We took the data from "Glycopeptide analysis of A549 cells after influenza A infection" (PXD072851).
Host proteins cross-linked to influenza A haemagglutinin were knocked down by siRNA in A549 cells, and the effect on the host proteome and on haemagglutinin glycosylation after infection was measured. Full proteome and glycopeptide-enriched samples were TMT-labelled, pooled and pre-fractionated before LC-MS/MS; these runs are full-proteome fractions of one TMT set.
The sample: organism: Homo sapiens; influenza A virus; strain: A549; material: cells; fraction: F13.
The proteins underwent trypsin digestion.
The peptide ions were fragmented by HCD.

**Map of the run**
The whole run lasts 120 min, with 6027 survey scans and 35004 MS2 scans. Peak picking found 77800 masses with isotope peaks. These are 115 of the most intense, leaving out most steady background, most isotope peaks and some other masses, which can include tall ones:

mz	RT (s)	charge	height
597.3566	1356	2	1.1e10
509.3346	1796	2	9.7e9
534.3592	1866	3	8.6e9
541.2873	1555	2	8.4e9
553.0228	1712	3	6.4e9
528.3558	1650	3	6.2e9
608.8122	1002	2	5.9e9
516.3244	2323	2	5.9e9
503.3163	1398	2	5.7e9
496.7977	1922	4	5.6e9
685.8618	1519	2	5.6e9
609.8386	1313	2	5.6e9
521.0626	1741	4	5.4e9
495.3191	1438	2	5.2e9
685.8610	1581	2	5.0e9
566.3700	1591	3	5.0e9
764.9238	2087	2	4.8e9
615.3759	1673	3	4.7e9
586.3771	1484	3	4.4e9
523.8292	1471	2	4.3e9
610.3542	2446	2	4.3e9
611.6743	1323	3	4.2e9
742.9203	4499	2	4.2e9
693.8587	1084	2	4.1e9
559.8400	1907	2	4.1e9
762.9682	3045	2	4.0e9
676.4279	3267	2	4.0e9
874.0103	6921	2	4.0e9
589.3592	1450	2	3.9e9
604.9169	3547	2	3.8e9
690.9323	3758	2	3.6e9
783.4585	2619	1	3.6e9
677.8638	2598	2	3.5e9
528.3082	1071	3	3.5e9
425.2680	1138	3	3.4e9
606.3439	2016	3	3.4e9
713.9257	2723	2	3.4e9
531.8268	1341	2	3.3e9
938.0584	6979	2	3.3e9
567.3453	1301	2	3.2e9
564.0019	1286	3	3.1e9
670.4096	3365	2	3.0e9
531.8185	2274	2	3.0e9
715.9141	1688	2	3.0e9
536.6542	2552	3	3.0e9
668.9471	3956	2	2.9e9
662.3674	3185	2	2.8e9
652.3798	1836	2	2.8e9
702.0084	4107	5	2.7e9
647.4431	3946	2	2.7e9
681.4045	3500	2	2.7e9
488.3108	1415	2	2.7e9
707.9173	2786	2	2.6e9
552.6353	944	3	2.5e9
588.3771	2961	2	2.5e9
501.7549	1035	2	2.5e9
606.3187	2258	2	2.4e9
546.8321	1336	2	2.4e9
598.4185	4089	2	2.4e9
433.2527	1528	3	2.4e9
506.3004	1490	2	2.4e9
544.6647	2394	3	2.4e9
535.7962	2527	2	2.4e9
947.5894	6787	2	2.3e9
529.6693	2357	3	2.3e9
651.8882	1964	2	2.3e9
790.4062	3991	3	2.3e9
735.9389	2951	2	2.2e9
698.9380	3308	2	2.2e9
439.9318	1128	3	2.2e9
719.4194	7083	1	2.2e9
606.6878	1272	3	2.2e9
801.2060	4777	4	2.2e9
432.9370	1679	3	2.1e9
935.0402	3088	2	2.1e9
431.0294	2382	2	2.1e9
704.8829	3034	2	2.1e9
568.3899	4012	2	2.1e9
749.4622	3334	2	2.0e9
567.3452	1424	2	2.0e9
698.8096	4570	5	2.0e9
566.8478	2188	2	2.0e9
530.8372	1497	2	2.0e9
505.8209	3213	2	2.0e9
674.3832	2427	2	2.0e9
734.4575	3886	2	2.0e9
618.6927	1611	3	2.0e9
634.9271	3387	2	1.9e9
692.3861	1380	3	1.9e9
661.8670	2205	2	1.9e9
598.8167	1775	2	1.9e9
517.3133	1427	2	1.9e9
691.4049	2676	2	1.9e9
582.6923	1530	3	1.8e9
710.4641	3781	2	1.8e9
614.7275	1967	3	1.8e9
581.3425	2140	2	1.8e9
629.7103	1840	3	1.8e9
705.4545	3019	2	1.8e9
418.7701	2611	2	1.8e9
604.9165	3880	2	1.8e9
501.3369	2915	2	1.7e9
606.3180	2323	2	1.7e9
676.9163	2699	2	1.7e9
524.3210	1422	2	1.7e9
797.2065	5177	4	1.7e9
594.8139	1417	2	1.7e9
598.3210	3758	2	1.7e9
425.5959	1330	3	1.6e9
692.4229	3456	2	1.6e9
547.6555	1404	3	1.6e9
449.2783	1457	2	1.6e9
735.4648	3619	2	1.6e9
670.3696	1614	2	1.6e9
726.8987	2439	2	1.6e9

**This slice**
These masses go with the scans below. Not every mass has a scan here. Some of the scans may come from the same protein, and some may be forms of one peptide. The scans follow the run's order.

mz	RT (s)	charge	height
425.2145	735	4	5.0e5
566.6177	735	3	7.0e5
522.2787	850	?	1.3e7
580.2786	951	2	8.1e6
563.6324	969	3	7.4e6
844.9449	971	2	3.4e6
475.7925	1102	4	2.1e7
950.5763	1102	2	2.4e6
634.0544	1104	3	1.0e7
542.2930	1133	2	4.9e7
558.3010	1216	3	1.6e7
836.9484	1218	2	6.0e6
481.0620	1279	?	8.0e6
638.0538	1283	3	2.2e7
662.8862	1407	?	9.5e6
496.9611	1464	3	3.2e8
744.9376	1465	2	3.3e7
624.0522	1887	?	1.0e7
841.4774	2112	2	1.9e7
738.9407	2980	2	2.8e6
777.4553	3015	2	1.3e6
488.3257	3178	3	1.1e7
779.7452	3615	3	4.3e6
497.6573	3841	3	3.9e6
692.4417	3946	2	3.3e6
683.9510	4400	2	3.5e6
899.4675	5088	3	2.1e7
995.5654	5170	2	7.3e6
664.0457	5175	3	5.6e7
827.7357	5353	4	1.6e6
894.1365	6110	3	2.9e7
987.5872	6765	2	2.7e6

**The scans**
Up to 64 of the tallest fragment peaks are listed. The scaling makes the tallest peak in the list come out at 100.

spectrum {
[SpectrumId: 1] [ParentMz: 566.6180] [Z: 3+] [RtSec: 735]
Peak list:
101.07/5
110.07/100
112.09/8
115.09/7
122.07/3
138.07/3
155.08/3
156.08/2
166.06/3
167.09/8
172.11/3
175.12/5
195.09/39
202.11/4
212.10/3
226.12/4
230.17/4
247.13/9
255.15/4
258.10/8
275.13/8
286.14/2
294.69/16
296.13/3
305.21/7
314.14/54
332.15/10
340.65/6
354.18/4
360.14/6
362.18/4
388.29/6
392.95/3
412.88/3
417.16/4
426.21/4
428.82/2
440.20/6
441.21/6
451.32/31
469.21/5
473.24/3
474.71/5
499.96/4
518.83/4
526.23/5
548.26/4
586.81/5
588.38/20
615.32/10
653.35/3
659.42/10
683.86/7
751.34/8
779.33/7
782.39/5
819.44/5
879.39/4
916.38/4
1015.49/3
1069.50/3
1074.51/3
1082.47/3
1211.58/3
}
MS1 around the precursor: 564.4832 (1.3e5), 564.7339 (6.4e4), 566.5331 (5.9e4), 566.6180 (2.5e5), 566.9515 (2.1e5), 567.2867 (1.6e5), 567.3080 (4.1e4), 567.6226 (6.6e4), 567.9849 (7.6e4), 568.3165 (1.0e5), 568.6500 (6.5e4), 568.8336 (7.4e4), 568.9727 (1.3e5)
Top hit: HGHHGPGAQC[Carbamidomethyl]AHK[TMTpro]
Conf.: 99%
Marked peaks: immonium Q = 101.07 | immonium H = 110.07 | GP internal = 155.08 | a2 = 167.09 | b2 = 195.09 | GPG internal = 212.10 | PGA internal = 226.12 | HH-CO internal = 247.13 | HH internal = 275.13 | y2²⁺ = 294.69 | tag ion = 305.21 | b3-H2O = 314.14 | b3 = 332.15 | b7²⁺ = 340.65 | PGAQ internal = 354.18 | b9²⁺ = 440.20 | a4 = 441.21 | y1 = 451.32 | b4 = 469.21 | b5 = 526.23 | y8²⁺ = 586.81 | y2 = 588.38 | y9²⁺ = 615.32 | y3 = 659.42 | y10²⁺ = 683.86 | b8 = 751.34 | y4 = 819.44 | b9 = 879.39

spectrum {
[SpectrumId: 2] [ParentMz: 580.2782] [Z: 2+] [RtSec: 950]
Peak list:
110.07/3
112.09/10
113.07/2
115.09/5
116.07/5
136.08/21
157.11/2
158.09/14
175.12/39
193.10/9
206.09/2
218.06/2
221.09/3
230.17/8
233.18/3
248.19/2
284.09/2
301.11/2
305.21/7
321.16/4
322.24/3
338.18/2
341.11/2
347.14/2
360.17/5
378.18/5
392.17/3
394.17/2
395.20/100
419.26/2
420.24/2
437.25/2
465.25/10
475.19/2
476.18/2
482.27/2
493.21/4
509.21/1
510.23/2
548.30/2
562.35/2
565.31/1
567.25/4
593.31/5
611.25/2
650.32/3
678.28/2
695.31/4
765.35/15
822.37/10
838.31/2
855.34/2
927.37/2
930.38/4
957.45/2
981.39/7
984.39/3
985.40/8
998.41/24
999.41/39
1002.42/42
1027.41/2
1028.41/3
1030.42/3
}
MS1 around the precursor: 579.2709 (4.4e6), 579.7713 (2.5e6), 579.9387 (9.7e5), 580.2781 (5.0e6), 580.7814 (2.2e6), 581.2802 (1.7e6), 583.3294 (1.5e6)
Top hit: [TMTpro]-C[Carbamidomethyl]QGDGYR
Conf.: 99%
Marked peaks: immonium R-NH3 = 112.09 | immonium Y = 136.08 | y1-H2O = 157.11 | y1-NH3 = 158.09 | y1 = 175.12 | GY-CO internal = 193.10 | GY internal = 221.09 | QGD internal = 301.11 | tag ion = 305.21 | y2-NH3 = 321.16 | y2 = 338.18 | y3-NH3 = 378.18 | y3 = 395.20 | a1 = 437.25 | b1 = 465.25 | y4-NH3 = 493.21 | y4 = 510.23 | a2 = 565.31 | y5 = 567.25 | b2 = 593.31 | b3 = 650.32 | y6-NH3 = 678.28 | y6 = 695.31 | b4 = 765.35 | b5 = 822.37

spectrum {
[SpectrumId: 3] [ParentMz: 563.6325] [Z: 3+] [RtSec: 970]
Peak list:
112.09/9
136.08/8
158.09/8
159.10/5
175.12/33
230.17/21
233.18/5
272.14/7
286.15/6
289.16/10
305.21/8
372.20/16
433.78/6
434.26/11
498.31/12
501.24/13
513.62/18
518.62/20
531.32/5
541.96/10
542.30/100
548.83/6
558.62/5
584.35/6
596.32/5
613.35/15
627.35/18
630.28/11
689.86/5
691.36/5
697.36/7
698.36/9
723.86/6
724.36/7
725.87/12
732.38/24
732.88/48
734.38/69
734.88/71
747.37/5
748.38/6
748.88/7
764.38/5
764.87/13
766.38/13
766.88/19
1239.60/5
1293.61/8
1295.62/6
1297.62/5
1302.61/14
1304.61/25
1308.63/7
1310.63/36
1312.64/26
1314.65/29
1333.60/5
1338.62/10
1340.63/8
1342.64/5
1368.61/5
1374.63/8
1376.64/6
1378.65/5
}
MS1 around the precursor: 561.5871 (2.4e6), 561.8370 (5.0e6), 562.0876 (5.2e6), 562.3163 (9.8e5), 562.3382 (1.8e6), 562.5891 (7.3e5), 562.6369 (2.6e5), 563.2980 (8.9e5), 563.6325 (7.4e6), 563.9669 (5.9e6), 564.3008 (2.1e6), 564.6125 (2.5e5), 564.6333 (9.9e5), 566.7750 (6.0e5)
Top hit: [TMTpro]-EK[TMTpro]EEEM[Oxidation]NR
Conf.: 90%
Marked peaks: immonium R-NH3 = 112.09 | y1-NH3 = 158.09 | y1 = 175.12 | y2-NH3 = 272.14 | y2 = 289.16 | tag ion = 305.21 | y3-CH4SO = 372.20 | b2²⁺ = 433.78 | b1 = 434.26 | b3²⁺ = 498.31 | y4-CH4SO = 501.24 | prec-CH4SO³⁺ = 542.30 | b5²⁺ = 627.35 | y5-CH4SO = 630.28 | b7-H2O²⁺ = 748.88

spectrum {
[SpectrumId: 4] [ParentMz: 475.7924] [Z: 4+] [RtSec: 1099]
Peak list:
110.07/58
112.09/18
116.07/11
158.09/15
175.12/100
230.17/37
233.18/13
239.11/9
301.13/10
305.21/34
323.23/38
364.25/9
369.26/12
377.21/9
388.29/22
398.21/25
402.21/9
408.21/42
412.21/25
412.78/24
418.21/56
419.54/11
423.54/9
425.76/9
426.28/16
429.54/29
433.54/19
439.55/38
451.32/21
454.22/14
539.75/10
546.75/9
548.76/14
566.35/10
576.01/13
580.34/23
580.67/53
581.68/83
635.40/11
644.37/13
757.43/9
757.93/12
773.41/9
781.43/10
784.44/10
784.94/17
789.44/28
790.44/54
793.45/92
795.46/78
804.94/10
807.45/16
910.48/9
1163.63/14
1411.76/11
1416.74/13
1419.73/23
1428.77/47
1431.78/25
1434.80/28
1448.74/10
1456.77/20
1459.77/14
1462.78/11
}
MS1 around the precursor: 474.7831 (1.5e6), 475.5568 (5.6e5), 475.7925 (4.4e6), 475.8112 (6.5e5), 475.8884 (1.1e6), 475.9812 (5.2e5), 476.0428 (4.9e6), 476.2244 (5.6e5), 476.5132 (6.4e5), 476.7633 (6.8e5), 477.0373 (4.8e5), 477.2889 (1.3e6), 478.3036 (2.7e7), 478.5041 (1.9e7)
Top hit: [TMTpro]-K[TMTpro]SPEK[TMTpro]NER
Conf.: 90%
Marked peaks: immonium R-NH3 = 112.09 | y1-NH3 = 158.09 | y1 = 175.12 | tag ion = 305.21 | b1²⁺ = 369.26 | b2²⁺ = 412.78 | y4²⁺ = 425.76 | y7 = 1163.63

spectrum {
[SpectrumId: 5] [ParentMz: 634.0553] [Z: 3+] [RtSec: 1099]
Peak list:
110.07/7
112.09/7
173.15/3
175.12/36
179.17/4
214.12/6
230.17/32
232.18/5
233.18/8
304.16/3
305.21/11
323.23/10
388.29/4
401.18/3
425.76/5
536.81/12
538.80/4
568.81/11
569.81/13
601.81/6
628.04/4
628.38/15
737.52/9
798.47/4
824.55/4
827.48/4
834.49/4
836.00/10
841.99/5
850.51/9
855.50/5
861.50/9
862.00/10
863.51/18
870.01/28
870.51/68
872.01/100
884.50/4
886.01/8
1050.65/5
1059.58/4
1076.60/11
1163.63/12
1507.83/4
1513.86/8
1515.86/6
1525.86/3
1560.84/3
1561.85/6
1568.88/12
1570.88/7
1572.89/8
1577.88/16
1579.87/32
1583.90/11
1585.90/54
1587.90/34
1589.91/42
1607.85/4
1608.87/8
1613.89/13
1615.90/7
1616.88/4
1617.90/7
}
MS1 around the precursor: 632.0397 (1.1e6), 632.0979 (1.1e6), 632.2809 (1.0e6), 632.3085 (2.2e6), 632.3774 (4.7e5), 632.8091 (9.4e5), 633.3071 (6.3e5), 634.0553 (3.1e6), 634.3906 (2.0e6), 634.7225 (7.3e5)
Same neutral mass as scan 4, in a different charge state and at about the same time. Shared peaks include that scan's y1, y4²⁺ and y7.
Top hit: [TMTpro]-K[TMTpro]SPEK[TMTpro]NER
Conf.: 99%
Marked peaks: immonium R-NH3 = 112.09 | y1 = 175.12 | y2 = 304.16 | tag ion = 305.21 | y3-NH3 = 401.18 | y4²⁺ = 425.76 | y6²⁺ = 538.80 | prec-H2O³⁺ = 628.04 | prec-NH3³⁺ = 628.38 | b1 = 737.52 | b2 = 824.55 | y4 = 850.51 | b4 = 1050.65 | y6-NH3 = 1059.58 | y6 = 1076.60 | y7 = 1163.63

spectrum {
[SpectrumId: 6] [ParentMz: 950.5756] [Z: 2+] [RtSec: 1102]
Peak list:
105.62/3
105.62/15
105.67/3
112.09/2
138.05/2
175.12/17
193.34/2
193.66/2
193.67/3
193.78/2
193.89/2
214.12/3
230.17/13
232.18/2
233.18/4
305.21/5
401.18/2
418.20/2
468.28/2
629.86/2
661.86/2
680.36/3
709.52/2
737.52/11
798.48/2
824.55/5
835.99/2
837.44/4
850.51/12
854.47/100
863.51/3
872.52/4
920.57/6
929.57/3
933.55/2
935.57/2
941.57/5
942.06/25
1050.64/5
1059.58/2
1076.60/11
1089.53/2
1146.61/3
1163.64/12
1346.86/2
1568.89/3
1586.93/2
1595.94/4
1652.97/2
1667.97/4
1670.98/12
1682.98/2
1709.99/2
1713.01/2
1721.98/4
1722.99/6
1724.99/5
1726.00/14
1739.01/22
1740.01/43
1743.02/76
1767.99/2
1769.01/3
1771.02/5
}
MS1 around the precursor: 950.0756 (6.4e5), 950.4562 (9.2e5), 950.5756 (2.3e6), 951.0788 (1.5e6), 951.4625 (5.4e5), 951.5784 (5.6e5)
Same neutral mass as scan 5, at another charge and at about the same time. Recurring here: that scan's b1, b2, b4, y1, y4, y6 and y7.
Top hit: [TMTpro]-K[TMTpro]SPEK[TMTpro]NER
Conf.: 99%
Marked peaks: immonium R-NH3 = 112.09 | y1 = 175.12 | tag ion = 305.21 | y3-NH3 = 401.18 | y3 = 418.20 | a1 = 709.52 | b1 = 737.52 | b2 = 824.55 | y4 = 850.51 | b7²⁺ = 863.51 | prec-H2O²⁺ = 941.57 | prec-NH3²⁺ = 942.06 | b4 = 1050.64 | y6-NH3 = 1059.58 | y6 = 1076.60 | y7-NH3 = 1146.61 | y7 = 1163.64

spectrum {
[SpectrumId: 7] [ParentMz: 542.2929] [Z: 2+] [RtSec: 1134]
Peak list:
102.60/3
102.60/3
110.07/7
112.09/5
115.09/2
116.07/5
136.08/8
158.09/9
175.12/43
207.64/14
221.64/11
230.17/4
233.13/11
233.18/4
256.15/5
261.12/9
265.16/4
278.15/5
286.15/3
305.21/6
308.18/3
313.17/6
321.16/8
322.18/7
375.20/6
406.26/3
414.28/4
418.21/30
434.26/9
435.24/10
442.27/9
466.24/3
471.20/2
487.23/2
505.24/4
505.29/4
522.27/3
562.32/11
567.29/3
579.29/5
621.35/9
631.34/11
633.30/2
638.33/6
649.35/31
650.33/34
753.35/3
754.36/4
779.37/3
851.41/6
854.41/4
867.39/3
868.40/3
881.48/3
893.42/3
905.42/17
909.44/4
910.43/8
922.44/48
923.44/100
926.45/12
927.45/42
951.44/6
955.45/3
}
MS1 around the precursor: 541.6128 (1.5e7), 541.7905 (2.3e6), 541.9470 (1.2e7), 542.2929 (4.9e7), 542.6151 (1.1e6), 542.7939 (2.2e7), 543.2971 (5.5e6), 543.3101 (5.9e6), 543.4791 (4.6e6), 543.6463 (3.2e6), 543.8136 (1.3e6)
Top hit: [TMTpro]-EAGSPYR
Conf.: 99%
Marked peaks: immonium R-NH3 = 112.09 | immonium Y = 136.08 | y1-NH3 = 158.09 | y1 = 175.12 | tag ion = 305.21 | y2-NH3 = 321.16 | a1 = 406.26 | y3-NH3 = 418.21 | b1 = 434.26 | y3 = 435.24 | y4-NH3 = 505.24 | b2 = 505.29 | y4 = 522.27 | b3 = 562.32 | y5 = 579.29 | a4 = 621.35 | b4-H2O = 631.34 | y6-NH3 = 633.30 | b4 = 649.35 | y6 = 650.33

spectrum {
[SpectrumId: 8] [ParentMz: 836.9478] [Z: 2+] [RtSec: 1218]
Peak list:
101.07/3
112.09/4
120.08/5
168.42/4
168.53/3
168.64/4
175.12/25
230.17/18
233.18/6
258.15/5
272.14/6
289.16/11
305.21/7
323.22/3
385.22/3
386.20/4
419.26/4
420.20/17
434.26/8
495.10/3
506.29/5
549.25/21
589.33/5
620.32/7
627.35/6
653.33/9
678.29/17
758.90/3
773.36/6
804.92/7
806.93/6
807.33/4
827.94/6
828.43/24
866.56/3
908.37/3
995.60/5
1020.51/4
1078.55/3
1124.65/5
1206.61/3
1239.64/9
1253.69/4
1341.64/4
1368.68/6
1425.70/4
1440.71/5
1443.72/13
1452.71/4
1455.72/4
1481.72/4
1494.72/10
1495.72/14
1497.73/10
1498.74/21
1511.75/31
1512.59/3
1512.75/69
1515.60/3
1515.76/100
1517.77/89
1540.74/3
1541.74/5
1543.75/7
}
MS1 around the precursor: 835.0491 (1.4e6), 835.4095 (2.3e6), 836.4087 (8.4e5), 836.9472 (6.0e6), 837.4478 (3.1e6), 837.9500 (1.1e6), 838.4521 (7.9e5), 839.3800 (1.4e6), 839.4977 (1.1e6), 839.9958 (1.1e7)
Compared with scan 3, this peptide measures about 15.99 Da lighter. Recurring here: that scan's b1, b5²⁺, y1 and y2.
Top hit: [TMTpro]-EK[TMTpro]EEEMNR
Conf.: 99%
Marked peaks: immonium R-NH3 = 112.09 | y1 = 175.12 | y2-NH3 = 272.14 | y2 = 289.16 | tag ion = 305.21 | y3 = 420.20 | b1 = 434.26 | y4 = 549.25 | y7²⁺ = 620.32 | b5²⁺ = 627.35 | y5 = 678.29 | y6 = 807.33 | prec-H2O²⁺ = 827.94 | prec-NH3²⁺ = 828.43 | b2 = 866.56 | b3 = 995.60 | b4 = 1124.65 | y7 = 1239.64 | b5 = 1253.69

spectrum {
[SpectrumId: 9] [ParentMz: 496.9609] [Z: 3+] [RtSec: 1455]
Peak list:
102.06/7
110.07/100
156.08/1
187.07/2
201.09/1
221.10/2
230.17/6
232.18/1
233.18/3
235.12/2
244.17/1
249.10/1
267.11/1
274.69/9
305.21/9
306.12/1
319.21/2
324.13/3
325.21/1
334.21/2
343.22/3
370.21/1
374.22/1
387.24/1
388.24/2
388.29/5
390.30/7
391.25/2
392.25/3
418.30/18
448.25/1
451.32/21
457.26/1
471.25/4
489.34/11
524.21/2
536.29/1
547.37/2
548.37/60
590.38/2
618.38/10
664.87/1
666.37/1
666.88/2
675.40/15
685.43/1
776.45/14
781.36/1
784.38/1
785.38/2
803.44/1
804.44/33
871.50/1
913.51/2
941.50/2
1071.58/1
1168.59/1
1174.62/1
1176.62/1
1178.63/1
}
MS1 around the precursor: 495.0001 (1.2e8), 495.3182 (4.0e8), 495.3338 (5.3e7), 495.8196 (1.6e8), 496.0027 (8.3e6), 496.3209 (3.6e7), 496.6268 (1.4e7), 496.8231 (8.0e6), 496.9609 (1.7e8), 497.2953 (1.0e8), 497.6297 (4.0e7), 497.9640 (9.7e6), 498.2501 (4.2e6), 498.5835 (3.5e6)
Top hit: [TMTpro]-IAEGEHPK[TMTpro]
Conf.: 99%
Marked peaks: immonium E = 102.06 | immonium H = 110.07 | EG internal = 187.07 | AE internal = 201.09 | HP internal = 235.12 | EH-H2O internal = 249.10 | EH internal = 267.11 | y2²⁺ = 274.69 | tag ion = 305.21 | GEH-H2O internal = 306.12 | GEH internal = 324.13 | y3²⁺ = 343.22 | a1 = 390.30 | b1 = 418.30 | y1 = 451.32 | b6²⁺ = 471.25 | b2 = 489.34 | y7²⁺ = 536.29 | y2 = 548.37 | a3 = 590.38 | b3 = 618.38 | b4 = 675.40 | y3 = 685.43 | a5 = 776.45 | b5 = 804.44 | y5 = 871.50 | a6 = 913.51 | b6 = 941.50 | y7 = 1071.58

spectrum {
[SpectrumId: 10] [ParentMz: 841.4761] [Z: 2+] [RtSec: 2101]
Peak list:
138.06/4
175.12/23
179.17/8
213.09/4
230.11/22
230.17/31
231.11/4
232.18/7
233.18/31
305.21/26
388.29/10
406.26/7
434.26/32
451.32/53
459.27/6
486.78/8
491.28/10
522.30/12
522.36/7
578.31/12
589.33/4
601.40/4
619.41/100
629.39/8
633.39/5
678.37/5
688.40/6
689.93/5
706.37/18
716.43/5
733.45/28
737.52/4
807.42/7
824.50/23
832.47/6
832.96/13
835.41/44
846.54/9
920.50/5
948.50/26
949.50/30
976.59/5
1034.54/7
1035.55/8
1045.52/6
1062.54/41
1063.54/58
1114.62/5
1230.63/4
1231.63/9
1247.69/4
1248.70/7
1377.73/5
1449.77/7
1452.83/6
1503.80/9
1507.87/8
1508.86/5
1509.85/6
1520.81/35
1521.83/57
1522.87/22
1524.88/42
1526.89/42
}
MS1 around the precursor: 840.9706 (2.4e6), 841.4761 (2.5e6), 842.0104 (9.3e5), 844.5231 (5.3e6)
Top hit: [TMTpro]-EGSQELNPAK[TMTpro] isolated at M+1
Conf.: 99%
Marked peaks: tag ion = 305.21 | a1 = 406.26 | b1 = 434.26 | y1 = 451.32 | b2 = 491.28 | y2 = 522.36 | b3 = 578.31 | y3-H2O = 601.40 | y3 = 619.41 | a4 = 678.37 | b4 = 706.37 | y4-NH3 = 716.43 | y4 = 733.45 | a5 = 807.42 | prec-NH3²⁺ = 832.47 | b5 = 835.41 | y5 = 846.54 | a6 = 920.50 | b6 = 948.50 | b6 M+1 = 949.50 | a7 = 1034.54 | a7 M+1 = 1035.55 | b7-NH3 = 1045.52 | b7 = 1062.54 | b7 M+1 = 1063.54 | b9 = 1230.63 | b9 M+1 = 1231.63 | y9 = 1247.69 | y9 M+1 = 1248.70

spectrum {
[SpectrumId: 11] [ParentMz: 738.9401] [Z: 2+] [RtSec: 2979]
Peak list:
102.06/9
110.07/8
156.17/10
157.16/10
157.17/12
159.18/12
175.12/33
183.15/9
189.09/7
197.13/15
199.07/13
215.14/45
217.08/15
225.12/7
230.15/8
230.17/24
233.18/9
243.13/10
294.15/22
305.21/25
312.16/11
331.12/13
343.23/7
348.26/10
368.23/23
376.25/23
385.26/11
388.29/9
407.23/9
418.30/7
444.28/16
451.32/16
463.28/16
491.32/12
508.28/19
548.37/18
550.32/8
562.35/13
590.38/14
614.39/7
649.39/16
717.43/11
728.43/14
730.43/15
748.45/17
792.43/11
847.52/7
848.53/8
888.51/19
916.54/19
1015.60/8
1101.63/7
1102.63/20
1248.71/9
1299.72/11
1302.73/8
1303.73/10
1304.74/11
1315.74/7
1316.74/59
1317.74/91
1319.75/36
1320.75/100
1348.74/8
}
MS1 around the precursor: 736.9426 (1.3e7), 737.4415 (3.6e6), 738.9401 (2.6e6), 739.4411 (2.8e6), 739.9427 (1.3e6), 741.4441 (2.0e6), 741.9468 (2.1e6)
Top hit: [TMTpro]-ASSVVVSGTPIR
Conf.: 99%
Marked peaks: y1 = 175.12 | tag ion = 305.21 | a1 = 348.26 | y3-NH3 = 368.23 | b1 = 376.25 | y3 = 385.26 | b2 = 463.28 | b3 = 550.32 | b4 = 649.39 | b5 = 748.45 | b6 = 847.52 | b7-H2O = 916.54 | y11 = 1101.63

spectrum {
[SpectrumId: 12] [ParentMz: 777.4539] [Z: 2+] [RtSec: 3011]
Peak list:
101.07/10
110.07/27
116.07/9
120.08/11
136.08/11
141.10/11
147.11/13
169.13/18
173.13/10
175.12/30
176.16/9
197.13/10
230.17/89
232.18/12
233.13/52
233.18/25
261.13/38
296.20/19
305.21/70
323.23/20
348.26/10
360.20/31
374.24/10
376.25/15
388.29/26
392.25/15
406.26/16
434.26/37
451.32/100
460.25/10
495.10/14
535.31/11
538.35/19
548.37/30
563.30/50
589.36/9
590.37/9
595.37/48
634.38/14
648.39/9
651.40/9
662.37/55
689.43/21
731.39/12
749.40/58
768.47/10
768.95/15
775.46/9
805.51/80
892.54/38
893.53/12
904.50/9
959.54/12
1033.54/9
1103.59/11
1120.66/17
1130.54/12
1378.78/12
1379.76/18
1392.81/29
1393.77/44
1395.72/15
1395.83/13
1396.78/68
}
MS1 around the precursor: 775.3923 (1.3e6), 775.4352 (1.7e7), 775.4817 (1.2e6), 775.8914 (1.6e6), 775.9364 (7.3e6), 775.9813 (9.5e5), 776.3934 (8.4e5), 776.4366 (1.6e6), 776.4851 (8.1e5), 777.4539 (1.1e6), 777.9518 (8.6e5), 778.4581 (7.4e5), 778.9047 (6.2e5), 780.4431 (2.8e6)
Top hit: [TMTpro]-EEVSPLGSK[TMTpro]
Conf.: 99%
Marked peaks: tag ion = 305.21 | a1 = 406.26 | b1 = 434.26 | y1 = 451.32 | a2 = 535.31 | y2 = 538.35 | b2 = 563.30 | y3 = 595.37 | a3 = 634.38 | b3 = 662.37 | b4-H2O = 731.39 | b4 = 749.40 | prec-NH3²⁺ = 768.95 | y5 = 805.51 | y6 = 892.54 | b6 = 959.54 | b8 = 1103.59 | y8 = 1120.66

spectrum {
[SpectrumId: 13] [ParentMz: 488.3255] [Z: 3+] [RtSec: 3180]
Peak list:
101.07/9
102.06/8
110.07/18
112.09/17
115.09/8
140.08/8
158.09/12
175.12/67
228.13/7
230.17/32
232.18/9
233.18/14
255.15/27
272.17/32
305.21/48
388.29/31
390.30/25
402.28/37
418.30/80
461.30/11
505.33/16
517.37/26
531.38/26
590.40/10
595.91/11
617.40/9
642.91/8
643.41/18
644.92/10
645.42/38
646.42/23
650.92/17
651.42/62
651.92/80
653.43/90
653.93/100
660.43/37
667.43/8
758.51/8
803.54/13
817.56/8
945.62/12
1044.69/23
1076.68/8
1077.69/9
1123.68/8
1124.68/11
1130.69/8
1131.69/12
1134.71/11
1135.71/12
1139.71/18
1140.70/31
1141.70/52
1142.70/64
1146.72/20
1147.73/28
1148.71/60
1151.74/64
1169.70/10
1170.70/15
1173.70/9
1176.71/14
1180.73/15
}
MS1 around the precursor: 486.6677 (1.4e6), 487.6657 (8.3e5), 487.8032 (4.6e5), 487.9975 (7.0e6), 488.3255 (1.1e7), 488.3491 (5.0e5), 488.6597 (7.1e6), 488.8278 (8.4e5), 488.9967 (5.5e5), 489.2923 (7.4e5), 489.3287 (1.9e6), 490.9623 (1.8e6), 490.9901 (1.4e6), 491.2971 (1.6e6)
Top hit: [TMTpro]-LLEPVK[TMTpro]R
Conf.: 65%
Next best: [TMTpro]-ILEPVK[TMTpro]R 20%
I/L variants: identical fragment masses.
Marked peaks (top candidate): immonium E = 102.06 | immonium R-NH3 = 112.09 | y1-NH3 = 158.09 | y1 = 175.12 | tag ion = 305.21 | a1 = 390.30 | y4²⁺ = 402.28 | b1 = 418.30 | b2 = 531.38 | y2-NH3 = 590.40 | b3 = 660.43 | y4 = 803.54

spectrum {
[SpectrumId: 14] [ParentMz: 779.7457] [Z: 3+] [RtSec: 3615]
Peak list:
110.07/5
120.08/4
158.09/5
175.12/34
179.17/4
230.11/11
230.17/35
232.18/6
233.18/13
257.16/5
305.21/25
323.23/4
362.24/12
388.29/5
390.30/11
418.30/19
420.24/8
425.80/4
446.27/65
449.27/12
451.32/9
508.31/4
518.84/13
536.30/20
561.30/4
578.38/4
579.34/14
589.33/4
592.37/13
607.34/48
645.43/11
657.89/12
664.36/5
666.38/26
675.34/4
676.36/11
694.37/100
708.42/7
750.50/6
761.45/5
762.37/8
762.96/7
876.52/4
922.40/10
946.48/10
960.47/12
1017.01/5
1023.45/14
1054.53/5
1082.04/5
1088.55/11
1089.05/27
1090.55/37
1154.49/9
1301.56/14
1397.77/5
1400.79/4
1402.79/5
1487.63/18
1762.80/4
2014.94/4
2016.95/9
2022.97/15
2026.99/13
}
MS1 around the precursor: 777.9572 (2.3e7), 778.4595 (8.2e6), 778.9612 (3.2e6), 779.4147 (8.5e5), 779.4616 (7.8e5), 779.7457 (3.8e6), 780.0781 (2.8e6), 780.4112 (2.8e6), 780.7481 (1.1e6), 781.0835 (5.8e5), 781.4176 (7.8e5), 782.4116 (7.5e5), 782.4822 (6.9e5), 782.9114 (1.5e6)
Top hit: [TMTpro]-IK[TMTpro]GEFMTC[Carbamidomethyl]SNDATVR
Conf.: 99%
Marked peaks: immonium F = 120.08 | y1-NH3 = 158.09 | y1 = 175.12 | y2-NH3 = 257.16 | tag ion = 305.21 | a1 = 390.30 | b1 = 418.30 | b2²⁺ = 425.80 | y4 = 446.27 | b4²⁺ = 518.84 | y5 = 561.30 | b5²⁺ = 592.37 | b6²⁺ = 657.89 | y6 = 675.34 | b7²⁺ = 708.42 | y7 = 762.37 | y8 = 922.40 | b11²⁺ = 946.48 | y14²⁺ = 960.47 | y9 = 1023.45 | y10 = 1154.49 | y11 = 1301.56 | y13 = 1487.63

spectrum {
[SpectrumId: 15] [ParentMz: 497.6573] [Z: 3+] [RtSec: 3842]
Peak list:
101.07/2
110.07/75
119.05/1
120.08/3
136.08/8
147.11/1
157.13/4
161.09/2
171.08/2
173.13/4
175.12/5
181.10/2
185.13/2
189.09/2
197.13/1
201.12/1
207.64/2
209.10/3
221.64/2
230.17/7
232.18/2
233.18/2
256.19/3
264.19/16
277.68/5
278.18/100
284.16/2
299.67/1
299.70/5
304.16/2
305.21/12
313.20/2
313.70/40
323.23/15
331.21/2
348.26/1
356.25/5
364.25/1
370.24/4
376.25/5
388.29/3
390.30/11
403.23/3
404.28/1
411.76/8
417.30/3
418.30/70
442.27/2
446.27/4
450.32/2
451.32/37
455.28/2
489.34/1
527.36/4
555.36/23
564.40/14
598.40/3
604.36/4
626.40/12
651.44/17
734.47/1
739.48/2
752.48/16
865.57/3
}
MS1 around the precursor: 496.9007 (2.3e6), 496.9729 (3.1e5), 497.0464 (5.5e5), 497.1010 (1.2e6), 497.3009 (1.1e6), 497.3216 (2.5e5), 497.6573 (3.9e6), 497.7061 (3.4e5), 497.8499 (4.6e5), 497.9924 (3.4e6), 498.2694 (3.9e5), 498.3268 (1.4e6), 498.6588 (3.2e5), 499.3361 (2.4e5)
Top hit: [TMTpro]-IHALTSLK[TMTpro]
Conf.: 99%
Marked peaks: immonium H = 110.07 | AL-CO internal = 157.13 | TS-CO internal = 161.09 | TS-H2O internal = 171.08 | SL-CO internal = 173.13 | AL internal = 185.13 | TS internal = 189.09 | SL internal = 201.12 | HA internal = 209.10 | b2²⁺ = 278.18 | tag ion = 305.21 | b3²⁺ = 313.70 | b4²⁺ = 370.24 | a1 = 390.30 | b5-H2O²⁺ = 411.76 | b1 = 418.30 | y1 = 451.32 | b6-H2O²⁺ = 455.28 | a2 = 527.36 | b2 = 555.36 | y2 = 564.40 | a3 = 598.40 | b3 = 626.40 | y3 = 651.44 | y4-H2O = 734.47 | b4 = 739.48 | y4 = 752.48 | y5 = 865.57

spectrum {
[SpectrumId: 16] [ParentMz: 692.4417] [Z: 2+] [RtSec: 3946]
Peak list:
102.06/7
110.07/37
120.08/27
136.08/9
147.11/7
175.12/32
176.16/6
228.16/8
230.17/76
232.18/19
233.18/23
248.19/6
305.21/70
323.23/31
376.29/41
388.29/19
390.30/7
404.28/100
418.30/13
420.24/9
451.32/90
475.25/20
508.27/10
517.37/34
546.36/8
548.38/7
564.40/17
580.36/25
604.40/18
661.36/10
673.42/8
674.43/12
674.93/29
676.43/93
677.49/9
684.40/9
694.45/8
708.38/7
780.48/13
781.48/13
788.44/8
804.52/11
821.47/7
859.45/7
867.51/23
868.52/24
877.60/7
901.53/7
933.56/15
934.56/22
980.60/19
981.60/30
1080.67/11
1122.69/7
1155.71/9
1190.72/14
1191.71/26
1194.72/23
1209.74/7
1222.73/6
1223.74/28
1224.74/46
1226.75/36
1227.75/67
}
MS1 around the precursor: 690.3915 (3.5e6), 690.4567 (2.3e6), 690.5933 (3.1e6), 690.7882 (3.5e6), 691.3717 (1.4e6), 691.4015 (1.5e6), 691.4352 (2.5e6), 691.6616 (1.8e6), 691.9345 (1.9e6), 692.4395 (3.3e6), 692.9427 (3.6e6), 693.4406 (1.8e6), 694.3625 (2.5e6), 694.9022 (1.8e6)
Top hit: [TMTpro]-VISSLEK[TMTpro]
Conf.: 95%
Marked peaks: immonium E = 102.06 | tag ion = 305.21 | a1 = 376.29 | b1 = 404.28 | y1 = 451.32 | b2 = 517.37 | y2 = 580.36 | b3 = 604.40 | b4-H2O = 673.42 | y3-NH3 = 676.43 | y4 = 780.48 | y4 M+1 = 781.48 | b5 = 804.52 | y5 = 867.51 | y5 M+1 = 868.52 | b6 = 933.56 | y6 = 980.60

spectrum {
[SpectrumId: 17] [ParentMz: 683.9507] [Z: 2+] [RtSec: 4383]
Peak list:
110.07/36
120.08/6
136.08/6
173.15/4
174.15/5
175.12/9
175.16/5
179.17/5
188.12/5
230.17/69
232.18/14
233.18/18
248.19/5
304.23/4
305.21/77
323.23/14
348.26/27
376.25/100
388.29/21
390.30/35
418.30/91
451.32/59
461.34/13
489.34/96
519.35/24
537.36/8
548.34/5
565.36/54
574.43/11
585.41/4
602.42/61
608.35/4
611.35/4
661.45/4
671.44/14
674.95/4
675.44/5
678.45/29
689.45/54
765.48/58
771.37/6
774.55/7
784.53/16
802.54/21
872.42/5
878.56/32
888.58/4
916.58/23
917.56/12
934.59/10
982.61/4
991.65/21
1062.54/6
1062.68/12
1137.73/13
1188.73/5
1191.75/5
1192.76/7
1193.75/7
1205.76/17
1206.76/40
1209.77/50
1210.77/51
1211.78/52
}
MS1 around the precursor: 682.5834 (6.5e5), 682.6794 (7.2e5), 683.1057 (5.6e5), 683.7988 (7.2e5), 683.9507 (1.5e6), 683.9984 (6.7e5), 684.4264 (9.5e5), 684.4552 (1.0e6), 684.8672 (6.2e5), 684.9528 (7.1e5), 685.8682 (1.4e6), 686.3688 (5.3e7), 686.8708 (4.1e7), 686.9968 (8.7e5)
Top hit: [TMTpro]-ALLSLNK[TMTpro]
Conf.: 99%
Marked peaks: tag ion = 305.21 | a1 = 348.26 | b1 = 376.25 | y1 = 451.32 | a2 = 461.34 | b2 = 489.34 | y2-NH3 = 548.34 | y2 = 565.36 | a3 = 574.43 | b3 = 602.42 | b4-H2O = 671.44 | prec-H2O²⁺ = 674.95 | prec-NH3²⁺ = 675.44 | y3 = 678.45 | b4 = 689.45 | y4 = 765.48 | a5 = 774.55 | b5-H2O = 784.53 | b5 = 802.54 | y5 = 878.56 | a6 = 888.58 | b6 = 916.58 | y6 = 991.65

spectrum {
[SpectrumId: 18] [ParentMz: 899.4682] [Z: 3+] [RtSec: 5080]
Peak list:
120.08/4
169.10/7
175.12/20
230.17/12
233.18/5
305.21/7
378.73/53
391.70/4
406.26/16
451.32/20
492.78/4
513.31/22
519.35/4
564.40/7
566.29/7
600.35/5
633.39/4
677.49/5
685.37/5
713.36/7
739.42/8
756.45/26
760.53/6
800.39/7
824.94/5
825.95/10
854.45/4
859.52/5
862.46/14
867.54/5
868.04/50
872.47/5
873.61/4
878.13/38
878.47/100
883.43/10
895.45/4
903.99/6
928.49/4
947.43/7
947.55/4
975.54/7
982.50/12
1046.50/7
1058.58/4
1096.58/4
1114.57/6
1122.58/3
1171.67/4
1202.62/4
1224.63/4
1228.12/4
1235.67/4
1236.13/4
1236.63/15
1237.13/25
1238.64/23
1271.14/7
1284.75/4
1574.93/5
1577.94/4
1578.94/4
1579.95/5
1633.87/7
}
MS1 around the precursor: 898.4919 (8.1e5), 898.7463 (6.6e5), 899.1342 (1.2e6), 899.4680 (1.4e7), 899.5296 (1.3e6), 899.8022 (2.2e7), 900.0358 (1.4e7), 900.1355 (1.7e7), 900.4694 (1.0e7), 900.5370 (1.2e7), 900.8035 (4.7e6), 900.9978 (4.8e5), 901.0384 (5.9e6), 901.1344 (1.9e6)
Top hit: [TMTpro]-TC[Carbamidomethyl]FSM[Oxidation]VPALQQELDSRPQLR
Conf.: 99%
Marked peaks: immonium F = 120.08 | y1 = 175.12 | tag ion = 305.21 | y6²⁺ = 378.73 | b1 = 406.26 | y8²⁺ = 492.78 | y4 = 513.31 | b2 = 566.29 | y11²⁺ = 685.37 | b3 = 713.36 | y6-NH3 = 739.42 | y6 = 756.45 | b4 = 800.39 | y14²⁺ = 825.95 | y7-NH3 = 854.45 | prec-CH4SO³⁺ = 878.13 | prec-CH4SO³⁺ M+1 = 878.47 | b5-CH4SO = 883.43 | b5 = 947.43 | b6-CH4SO = 982.50 | b6 = 1046.50 | y9-NH3 = 1096.58 | y10-NH3 = 1224.63 | y14-NH3 = 1633.87
Likely co-fragmented peptide: [TMTpro]-TLNNDIM[Oxidation]LIK[TMTpro], 2+, precursor 900.03. Ions: y1 = 451.32 | b2 = 519.35 | y2 = 564.40 | b3 = 633.39 | y3 = 677.49 | b5 = 862.46 | b6 = 975.54 | b7 = 1122.58 | b8 = 1235.67

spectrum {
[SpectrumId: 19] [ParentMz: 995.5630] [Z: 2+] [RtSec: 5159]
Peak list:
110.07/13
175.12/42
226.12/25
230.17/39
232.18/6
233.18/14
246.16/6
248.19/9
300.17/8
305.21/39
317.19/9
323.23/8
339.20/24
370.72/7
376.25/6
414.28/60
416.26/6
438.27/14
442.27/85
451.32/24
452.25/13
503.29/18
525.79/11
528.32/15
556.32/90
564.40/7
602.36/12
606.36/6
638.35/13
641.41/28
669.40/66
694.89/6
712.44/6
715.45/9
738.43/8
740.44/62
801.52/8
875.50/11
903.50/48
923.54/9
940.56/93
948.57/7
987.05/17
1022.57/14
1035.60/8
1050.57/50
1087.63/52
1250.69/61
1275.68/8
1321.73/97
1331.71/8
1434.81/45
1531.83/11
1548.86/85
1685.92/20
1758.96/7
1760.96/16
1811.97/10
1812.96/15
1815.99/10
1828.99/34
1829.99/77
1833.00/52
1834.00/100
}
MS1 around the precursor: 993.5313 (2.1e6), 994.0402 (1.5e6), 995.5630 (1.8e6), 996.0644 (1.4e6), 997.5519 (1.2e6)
Top hit: [TMTpro]-HNIAYFPQIVSVAAR
Conf.: 99%
Marked peaks: immonium H = 110.07 | y1 = 175.12 | PQ internal = 226.12 | y2 = 246.16 | y3-NH3 = 300.17 | tag ion = 305.21 | y3 = 317.19 | PQI internal = 339.20 | a1 = 414.28 | y4 = 416.26 | PQIV internal = 438.27 | b1 = 442.27 | y5 = 503.29 | a2 = 528.32 | b2 = 556.32 | y6 = 602.36 | b8²⁺ = 638.35 | a3 = 641.41 | b3 = 669.40 | b9²⁺ = 694.89 | a4 = 712.44 | y7 = 715.45 | b4 = 740.44 | a5 = 875.50 | b5 = 903.50 | y9-NH3 = 923.54 | y9 = 940.56 | prec-NH3²⁺ = 987.05 | a6 = 1022.57 | b6 = 1050.57 | y10 = 1087.63 | y11 = 1250.69 | b8 = 1275.68 | y12 = 1321.73 | y13 = 1434.81 | y14-NH3 = 1531.83 | y14 = 1548.86

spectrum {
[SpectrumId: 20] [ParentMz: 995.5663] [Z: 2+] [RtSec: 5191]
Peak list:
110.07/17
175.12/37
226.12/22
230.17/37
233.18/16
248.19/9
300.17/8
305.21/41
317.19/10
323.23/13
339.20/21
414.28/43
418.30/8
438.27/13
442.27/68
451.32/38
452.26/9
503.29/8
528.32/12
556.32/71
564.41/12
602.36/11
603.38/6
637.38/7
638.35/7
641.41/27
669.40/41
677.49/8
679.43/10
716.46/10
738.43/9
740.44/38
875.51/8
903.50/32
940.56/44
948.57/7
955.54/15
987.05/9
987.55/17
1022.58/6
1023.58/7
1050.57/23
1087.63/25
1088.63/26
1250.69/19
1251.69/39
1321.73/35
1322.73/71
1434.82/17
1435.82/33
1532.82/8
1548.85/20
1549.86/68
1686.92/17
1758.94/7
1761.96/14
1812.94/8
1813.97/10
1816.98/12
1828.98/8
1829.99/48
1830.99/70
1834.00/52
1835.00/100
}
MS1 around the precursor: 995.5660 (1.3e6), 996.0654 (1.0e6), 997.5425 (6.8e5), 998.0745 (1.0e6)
Same precursor as scan 19. Shared peaks include scan 19's y5, y6, y9, y10, y11, y12, y13 and y14.
Top hit: [TMTpro]-HNIAYFPQIVSVAAR
Conf.: 99%
Marked peaks: immonium H = 110.07 | y1 = 175.12 | y3-NH3 = 300.17 | tag ion = 305.21 | y3 = 317.19 | PQI internal = 339.20 | a1 = 414.28 | PQIV internal = 438.27 | b1 = 442.27 | y5 = 503.29 | a2 = 528.32 | b2 = 556.32 | y6 = 602.36 | b8²⁺ = 638.35 | a3 = 641.41 | b3 = 669.40 | b4 = 740.44 | a5 = 875.51 | b5 = 903.50 | y9 = 940.56 | prec-NH3²⁺ = 987.05 | prec-NH3²⁺ M+1 = 987.55 | a6 = 1022.58 | a6 M+1 = 1023.58 | b6 = 1050.57 | y10 = 1087.63 | y10 M+1 = 1088.63 | y11 = 1250.69 | y12 = 1321.73 | y13 = 1434.82 | y14 = 1548.85

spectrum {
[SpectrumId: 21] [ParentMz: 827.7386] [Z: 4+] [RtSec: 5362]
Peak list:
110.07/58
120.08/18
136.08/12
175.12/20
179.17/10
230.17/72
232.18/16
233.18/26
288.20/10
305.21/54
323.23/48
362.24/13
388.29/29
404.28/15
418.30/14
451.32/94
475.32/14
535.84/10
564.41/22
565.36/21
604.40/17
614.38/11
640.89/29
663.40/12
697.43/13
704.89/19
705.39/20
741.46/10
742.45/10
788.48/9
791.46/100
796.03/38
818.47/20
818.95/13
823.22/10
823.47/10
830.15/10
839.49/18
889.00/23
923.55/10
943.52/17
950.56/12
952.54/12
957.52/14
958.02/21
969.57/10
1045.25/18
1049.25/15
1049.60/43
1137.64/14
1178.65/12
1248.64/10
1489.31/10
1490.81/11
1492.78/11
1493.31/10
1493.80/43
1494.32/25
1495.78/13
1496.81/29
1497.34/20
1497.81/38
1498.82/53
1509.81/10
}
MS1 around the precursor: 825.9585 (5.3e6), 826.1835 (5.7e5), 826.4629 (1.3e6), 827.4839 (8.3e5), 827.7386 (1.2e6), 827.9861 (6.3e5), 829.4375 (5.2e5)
Top hit: [TMTpro]-GITSFLVDRDTPGLHIGK[TMTpro]PENK[TMTpro] isolated at M+1
Conf.: 90%
Marked peaks: immonium H = 110.07 | immonium F = 120.08 | tag ion = 305.21 | b1 = 362.24 | y1 = 451.32 | b2 = 475.32 | y2 = 565.36 | y6²⁺ = 640.89 | b4 = 663.40 | y7²⁺ = 697.43 | b10²⁺ = 704.89 | b10²⁺ M+1 = 705.39 | y4 = 791.46 | prec-NH3⁴⁺ = 823.22 | prec-NH3⁴⁺ M+1 = 823.47 | b18³⁺ = 839.49 | b14²⁺ = 889.00 | b6 = 923.55 | b15²⁺ = 957.52 | b15²⁺ M+1 = 958.02 | b8 = 1137.64 | b11-NH3 = 1492.78 | b11 = 1509.81

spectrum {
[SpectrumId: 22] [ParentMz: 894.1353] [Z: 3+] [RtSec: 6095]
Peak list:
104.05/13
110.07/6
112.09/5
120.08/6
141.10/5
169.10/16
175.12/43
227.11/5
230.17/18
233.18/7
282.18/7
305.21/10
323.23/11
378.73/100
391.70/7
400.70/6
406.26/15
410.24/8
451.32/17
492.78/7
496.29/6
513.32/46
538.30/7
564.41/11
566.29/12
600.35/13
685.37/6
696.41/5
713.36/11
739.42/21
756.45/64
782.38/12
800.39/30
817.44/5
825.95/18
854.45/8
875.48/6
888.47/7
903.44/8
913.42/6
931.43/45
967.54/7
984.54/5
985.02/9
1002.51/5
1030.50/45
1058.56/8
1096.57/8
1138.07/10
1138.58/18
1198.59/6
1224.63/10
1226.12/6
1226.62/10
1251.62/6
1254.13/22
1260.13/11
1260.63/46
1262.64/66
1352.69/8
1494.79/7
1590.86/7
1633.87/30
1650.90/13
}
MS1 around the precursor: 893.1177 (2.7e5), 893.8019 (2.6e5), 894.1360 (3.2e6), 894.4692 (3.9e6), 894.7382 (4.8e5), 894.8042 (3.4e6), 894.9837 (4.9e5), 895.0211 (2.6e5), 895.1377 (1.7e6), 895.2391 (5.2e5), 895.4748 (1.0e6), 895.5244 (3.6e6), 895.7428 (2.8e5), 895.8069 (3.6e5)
Relative to scan 18, the neutral mass is about 16.00 Da lighter. Shared peaks include that scan's b4, y1, y4, y6, y6²⁺, y8²⁺, y11²⁺ and y14²⁺. Shifted by that mass: that scan's b5 to 931.43, b6 to 1030.50.
Top hit: [TMTpro]-TC[Carbamidomethyl]FSMVPALQQELDSRPQLR
Conf.: 99%
Marked peaks: immonium M = 104.05 | immonium R-NH3 = 112.09 | immonium F = 120.08 | PA-CO internal = 141.10 | PA internal = 169.10 | y1 = 175.12 | PAL internal = 282.18 | tag ion = 305.21 | y6²⁺ = 378.73 | b1 = 406.26 | PALQ internal = 410.24 | y8²⁺ = 492.78 | y4-NH3 = 496.29 | y4 = 513.32 | a2 = 538.30 | b2 = 566.29 | y11²⁺ = 685.37 | b3 = 713.36 | y6-NH3 = 739.42 | y6 = 756.45 | b4-H2O = 782.38 | b4 = 800.39 | y14-NH3²⁺ = 817.44 | y14²⁺ = 825.95 | y7-NH3 = 854.45 | y15²⁺ = 875.48 | prec-NH3³⁺ = 888.47 | a5 = 903.44 | b5-H2O = 913.42 | b5 = 931.43 | y8-NH3 = 967.54 | a6 = 1002.51 | b6 = 1030.50 | y9-NH3 = 1096.57 | y19²⁺ = 1138.07 | y19²⁺ M+1 = 1138.58 | b8 = 1198.59 | y10-NH3 = 1224.63 | y11-NH3 = 1352.69 | y14-NH3 = 1633.87 | y14 = 1650.90

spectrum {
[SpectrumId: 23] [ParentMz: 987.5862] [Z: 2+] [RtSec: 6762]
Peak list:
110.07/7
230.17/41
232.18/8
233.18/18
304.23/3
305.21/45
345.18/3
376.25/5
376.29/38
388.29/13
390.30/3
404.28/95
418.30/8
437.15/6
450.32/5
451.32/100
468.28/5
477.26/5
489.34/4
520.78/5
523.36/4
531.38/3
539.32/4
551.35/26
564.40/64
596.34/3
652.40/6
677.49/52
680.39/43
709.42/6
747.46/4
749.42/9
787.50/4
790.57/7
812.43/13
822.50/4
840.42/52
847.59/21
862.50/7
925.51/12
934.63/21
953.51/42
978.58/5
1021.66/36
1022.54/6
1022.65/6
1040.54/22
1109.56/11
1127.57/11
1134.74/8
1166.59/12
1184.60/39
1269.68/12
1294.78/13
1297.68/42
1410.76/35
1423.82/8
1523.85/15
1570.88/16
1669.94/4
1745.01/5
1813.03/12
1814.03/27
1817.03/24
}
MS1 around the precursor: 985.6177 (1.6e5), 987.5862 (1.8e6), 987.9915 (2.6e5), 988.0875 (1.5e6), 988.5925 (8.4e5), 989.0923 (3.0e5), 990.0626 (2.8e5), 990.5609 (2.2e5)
Top hit: [TMTpro]-VFEC[Carbamidomethyl]ISSGIILK[TMTpro]
Conf.: 99%
Marked peaks: tag ion = 305.21 | ISSG internal = 345.18 | a1 = 376.29 | b1 = 404.28 | FEC[Carbamidomethyl] internal = 437.15 | y1 = 451.32 | a2 = 523.36 | b2 = 551.35 | y2 = 564.40 | a3 = 652.40 | y3 = 677.49 | b3 = 680.39 | y4 = 790.57 | a4 = 812.43 | b4 = 840.42 | y5 = 847.59 | a5 = 925.51 | y6 = 934.63 | b5 = 953.51 | prec-H2O²⁺ = 978.58 | y7 = 1021.66 | b6-H2O = 1022.54 | b6 = 1040.54 | b7-H2O = 1109.56 | b7 = 1127.57 | y8 = 1134.74 | b8-H2O = 1166.59 | b8 = 1184.60 | a9 = 1269.68 | y9 = 1294.78 | b9 = 1297.68 | b10 = 1410.76 | y10 = 1423.82 | b11 = 1523.85 | y11 = 1570.88

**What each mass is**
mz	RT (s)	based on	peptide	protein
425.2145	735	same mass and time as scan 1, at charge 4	HGHHGPGAQC[Carbamidomethyl]AHK[TMTpro]	STT3B
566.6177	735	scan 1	HGHHGPGAQC[Carbamidomethyl]AHK[TMTpro]	STT3B
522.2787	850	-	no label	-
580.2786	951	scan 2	[TMTpro]-C[Carbamidomethyl]QGDGYR	FAH
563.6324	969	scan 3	[TMTpro]-EK[TMTpro]EEEM[Oxidation]NR	WDR70
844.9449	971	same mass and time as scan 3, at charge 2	[TMTpro]-EK[TMTpro]EEEM[Oxidation]NR	WDR70
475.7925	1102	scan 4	[TMTpro]-K[TMTpro]SPEK[TMTpro]NER	EIF2AK2
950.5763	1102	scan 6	[TMTpro]-K[TMTpro]SPEK[TMTpro]NER	EIF2AK2
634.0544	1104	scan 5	[TMTpro]-K[TMTpro]SPEK[TMTpro]NER	EIF2AK2
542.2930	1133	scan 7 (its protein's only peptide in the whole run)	[TMTpro]-EAGSPYR	CDH17 (rests on one peptide)
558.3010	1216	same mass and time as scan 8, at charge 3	[TMTpro]-EK[TMTpro]EEEMNR	WDR70
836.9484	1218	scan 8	[TMTpro]-EK[TMTpro]EEEMNR	WDR70
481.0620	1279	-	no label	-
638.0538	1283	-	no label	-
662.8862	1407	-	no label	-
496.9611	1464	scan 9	[TMTpro]-IAEGEHPK[TMTpro]	STT3B
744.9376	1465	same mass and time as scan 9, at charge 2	[TMTpro]-IAEGEHPK[TMTpro]	STT3B
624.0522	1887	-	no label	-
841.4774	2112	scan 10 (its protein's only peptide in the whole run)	[TMTpro]-EGSQELNPAK[TMTpro] isolated at M+1	CDH17 (rests on one peptide)
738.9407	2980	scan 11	[TMTpro]-ASSVVVSGTPIR	FAH
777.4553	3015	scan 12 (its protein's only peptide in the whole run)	[TMTpro]-EEVSPLGSK[TMTpro]	FGD6 (rests on one peptide)
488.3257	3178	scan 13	[TMTpro]-LLEPVK[TMTpro]R (I or L uncertain)	KIF15 (or a close relative)
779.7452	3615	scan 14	[TMTpro]-IK[TMTpro]GEFMTC[Carbamidomethyl]SNDATVR	WDR70
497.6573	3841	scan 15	[TMTpro]-IHALTSLK[TMTpro]	ATR
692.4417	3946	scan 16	[TMTpro]-VISSLEK[TMTpro]	KIF15 (or a close relative)
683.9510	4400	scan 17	[TMTpro]-ALLSLNK[TMTpro]	ATR
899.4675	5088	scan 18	[TMTpro]-TC[Carbamidomethyl]FSM[Oxidation]VPALQQELDSRPQLR	ISOC2
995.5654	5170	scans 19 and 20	[TMTpro]-HNIAYFPQIVSVAAR	ISOC2
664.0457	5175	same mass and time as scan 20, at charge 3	[TMTpro]-HNIAYFPQIVSVAAR	ISOC2
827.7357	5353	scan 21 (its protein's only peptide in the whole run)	[TMTpro]-GITSFLVDRDTPGLHIGK[TMTpro]PENK[TMTpro] isolated at M+1	ACADSB (rests on one peptide)
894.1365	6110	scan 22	[TMTpro]-TC[Carbamidomethyl]FSMVPALQQELDSRPQLR	ISOC2
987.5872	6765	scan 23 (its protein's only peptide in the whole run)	[TMTpro]-VFEC[Carbamidomethyl]ISSGIILK[TMTpro]	ZFR (rests on one peptide)

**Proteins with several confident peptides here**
- Scans 1 and 9: 2 peptides of Dolichyl-diphosphooligosaccharide--protein glycosyltransferase subunit STT3B (STT3B, Q8TCJ2). These scans cover residues 31-43 and 681-688 of its 826 residues.
- Scans 2 and 11: 2 peptides of Fumarylacetoacetase (FAH, P16930). These scans cover residues 163-174 and 396-402 of its 419 residues.
- Scans 3, 8 and 14: 2 peptides of WD repeat-containing protein 70 (WDR70, Q9NW82). These scans cover residues 62-69 and 295-309 of its 654 residues.
- Scans 7 and 10: 2 peptides of Cadherin-17 (CDH17, Q12864). These scans cover residues 194-203 and 628-634 of its 832 residues.
- Scans 13 and 16: 2 peptides of Kinesin-like protein KIF15 (KIF15, Q9NS87). These scans cover residues 529-535 and 969-975 of its 1388 residues. Each could also come from a close relative.
- Scans 15 and 17: 2 peptides of Serine/threonine-protein kinase ATR (ATR, Q13535). These scans cover residues 1301-1308 and 1906-1912 of its 2644 residues.
- Scans 18, 19, 20 and 22: 2 peptides of Isochorismatase domain-containing protein 2 (ISOC2, Q96AB3). These scans cover residues 29-43 and 83-102 of its 205 residues.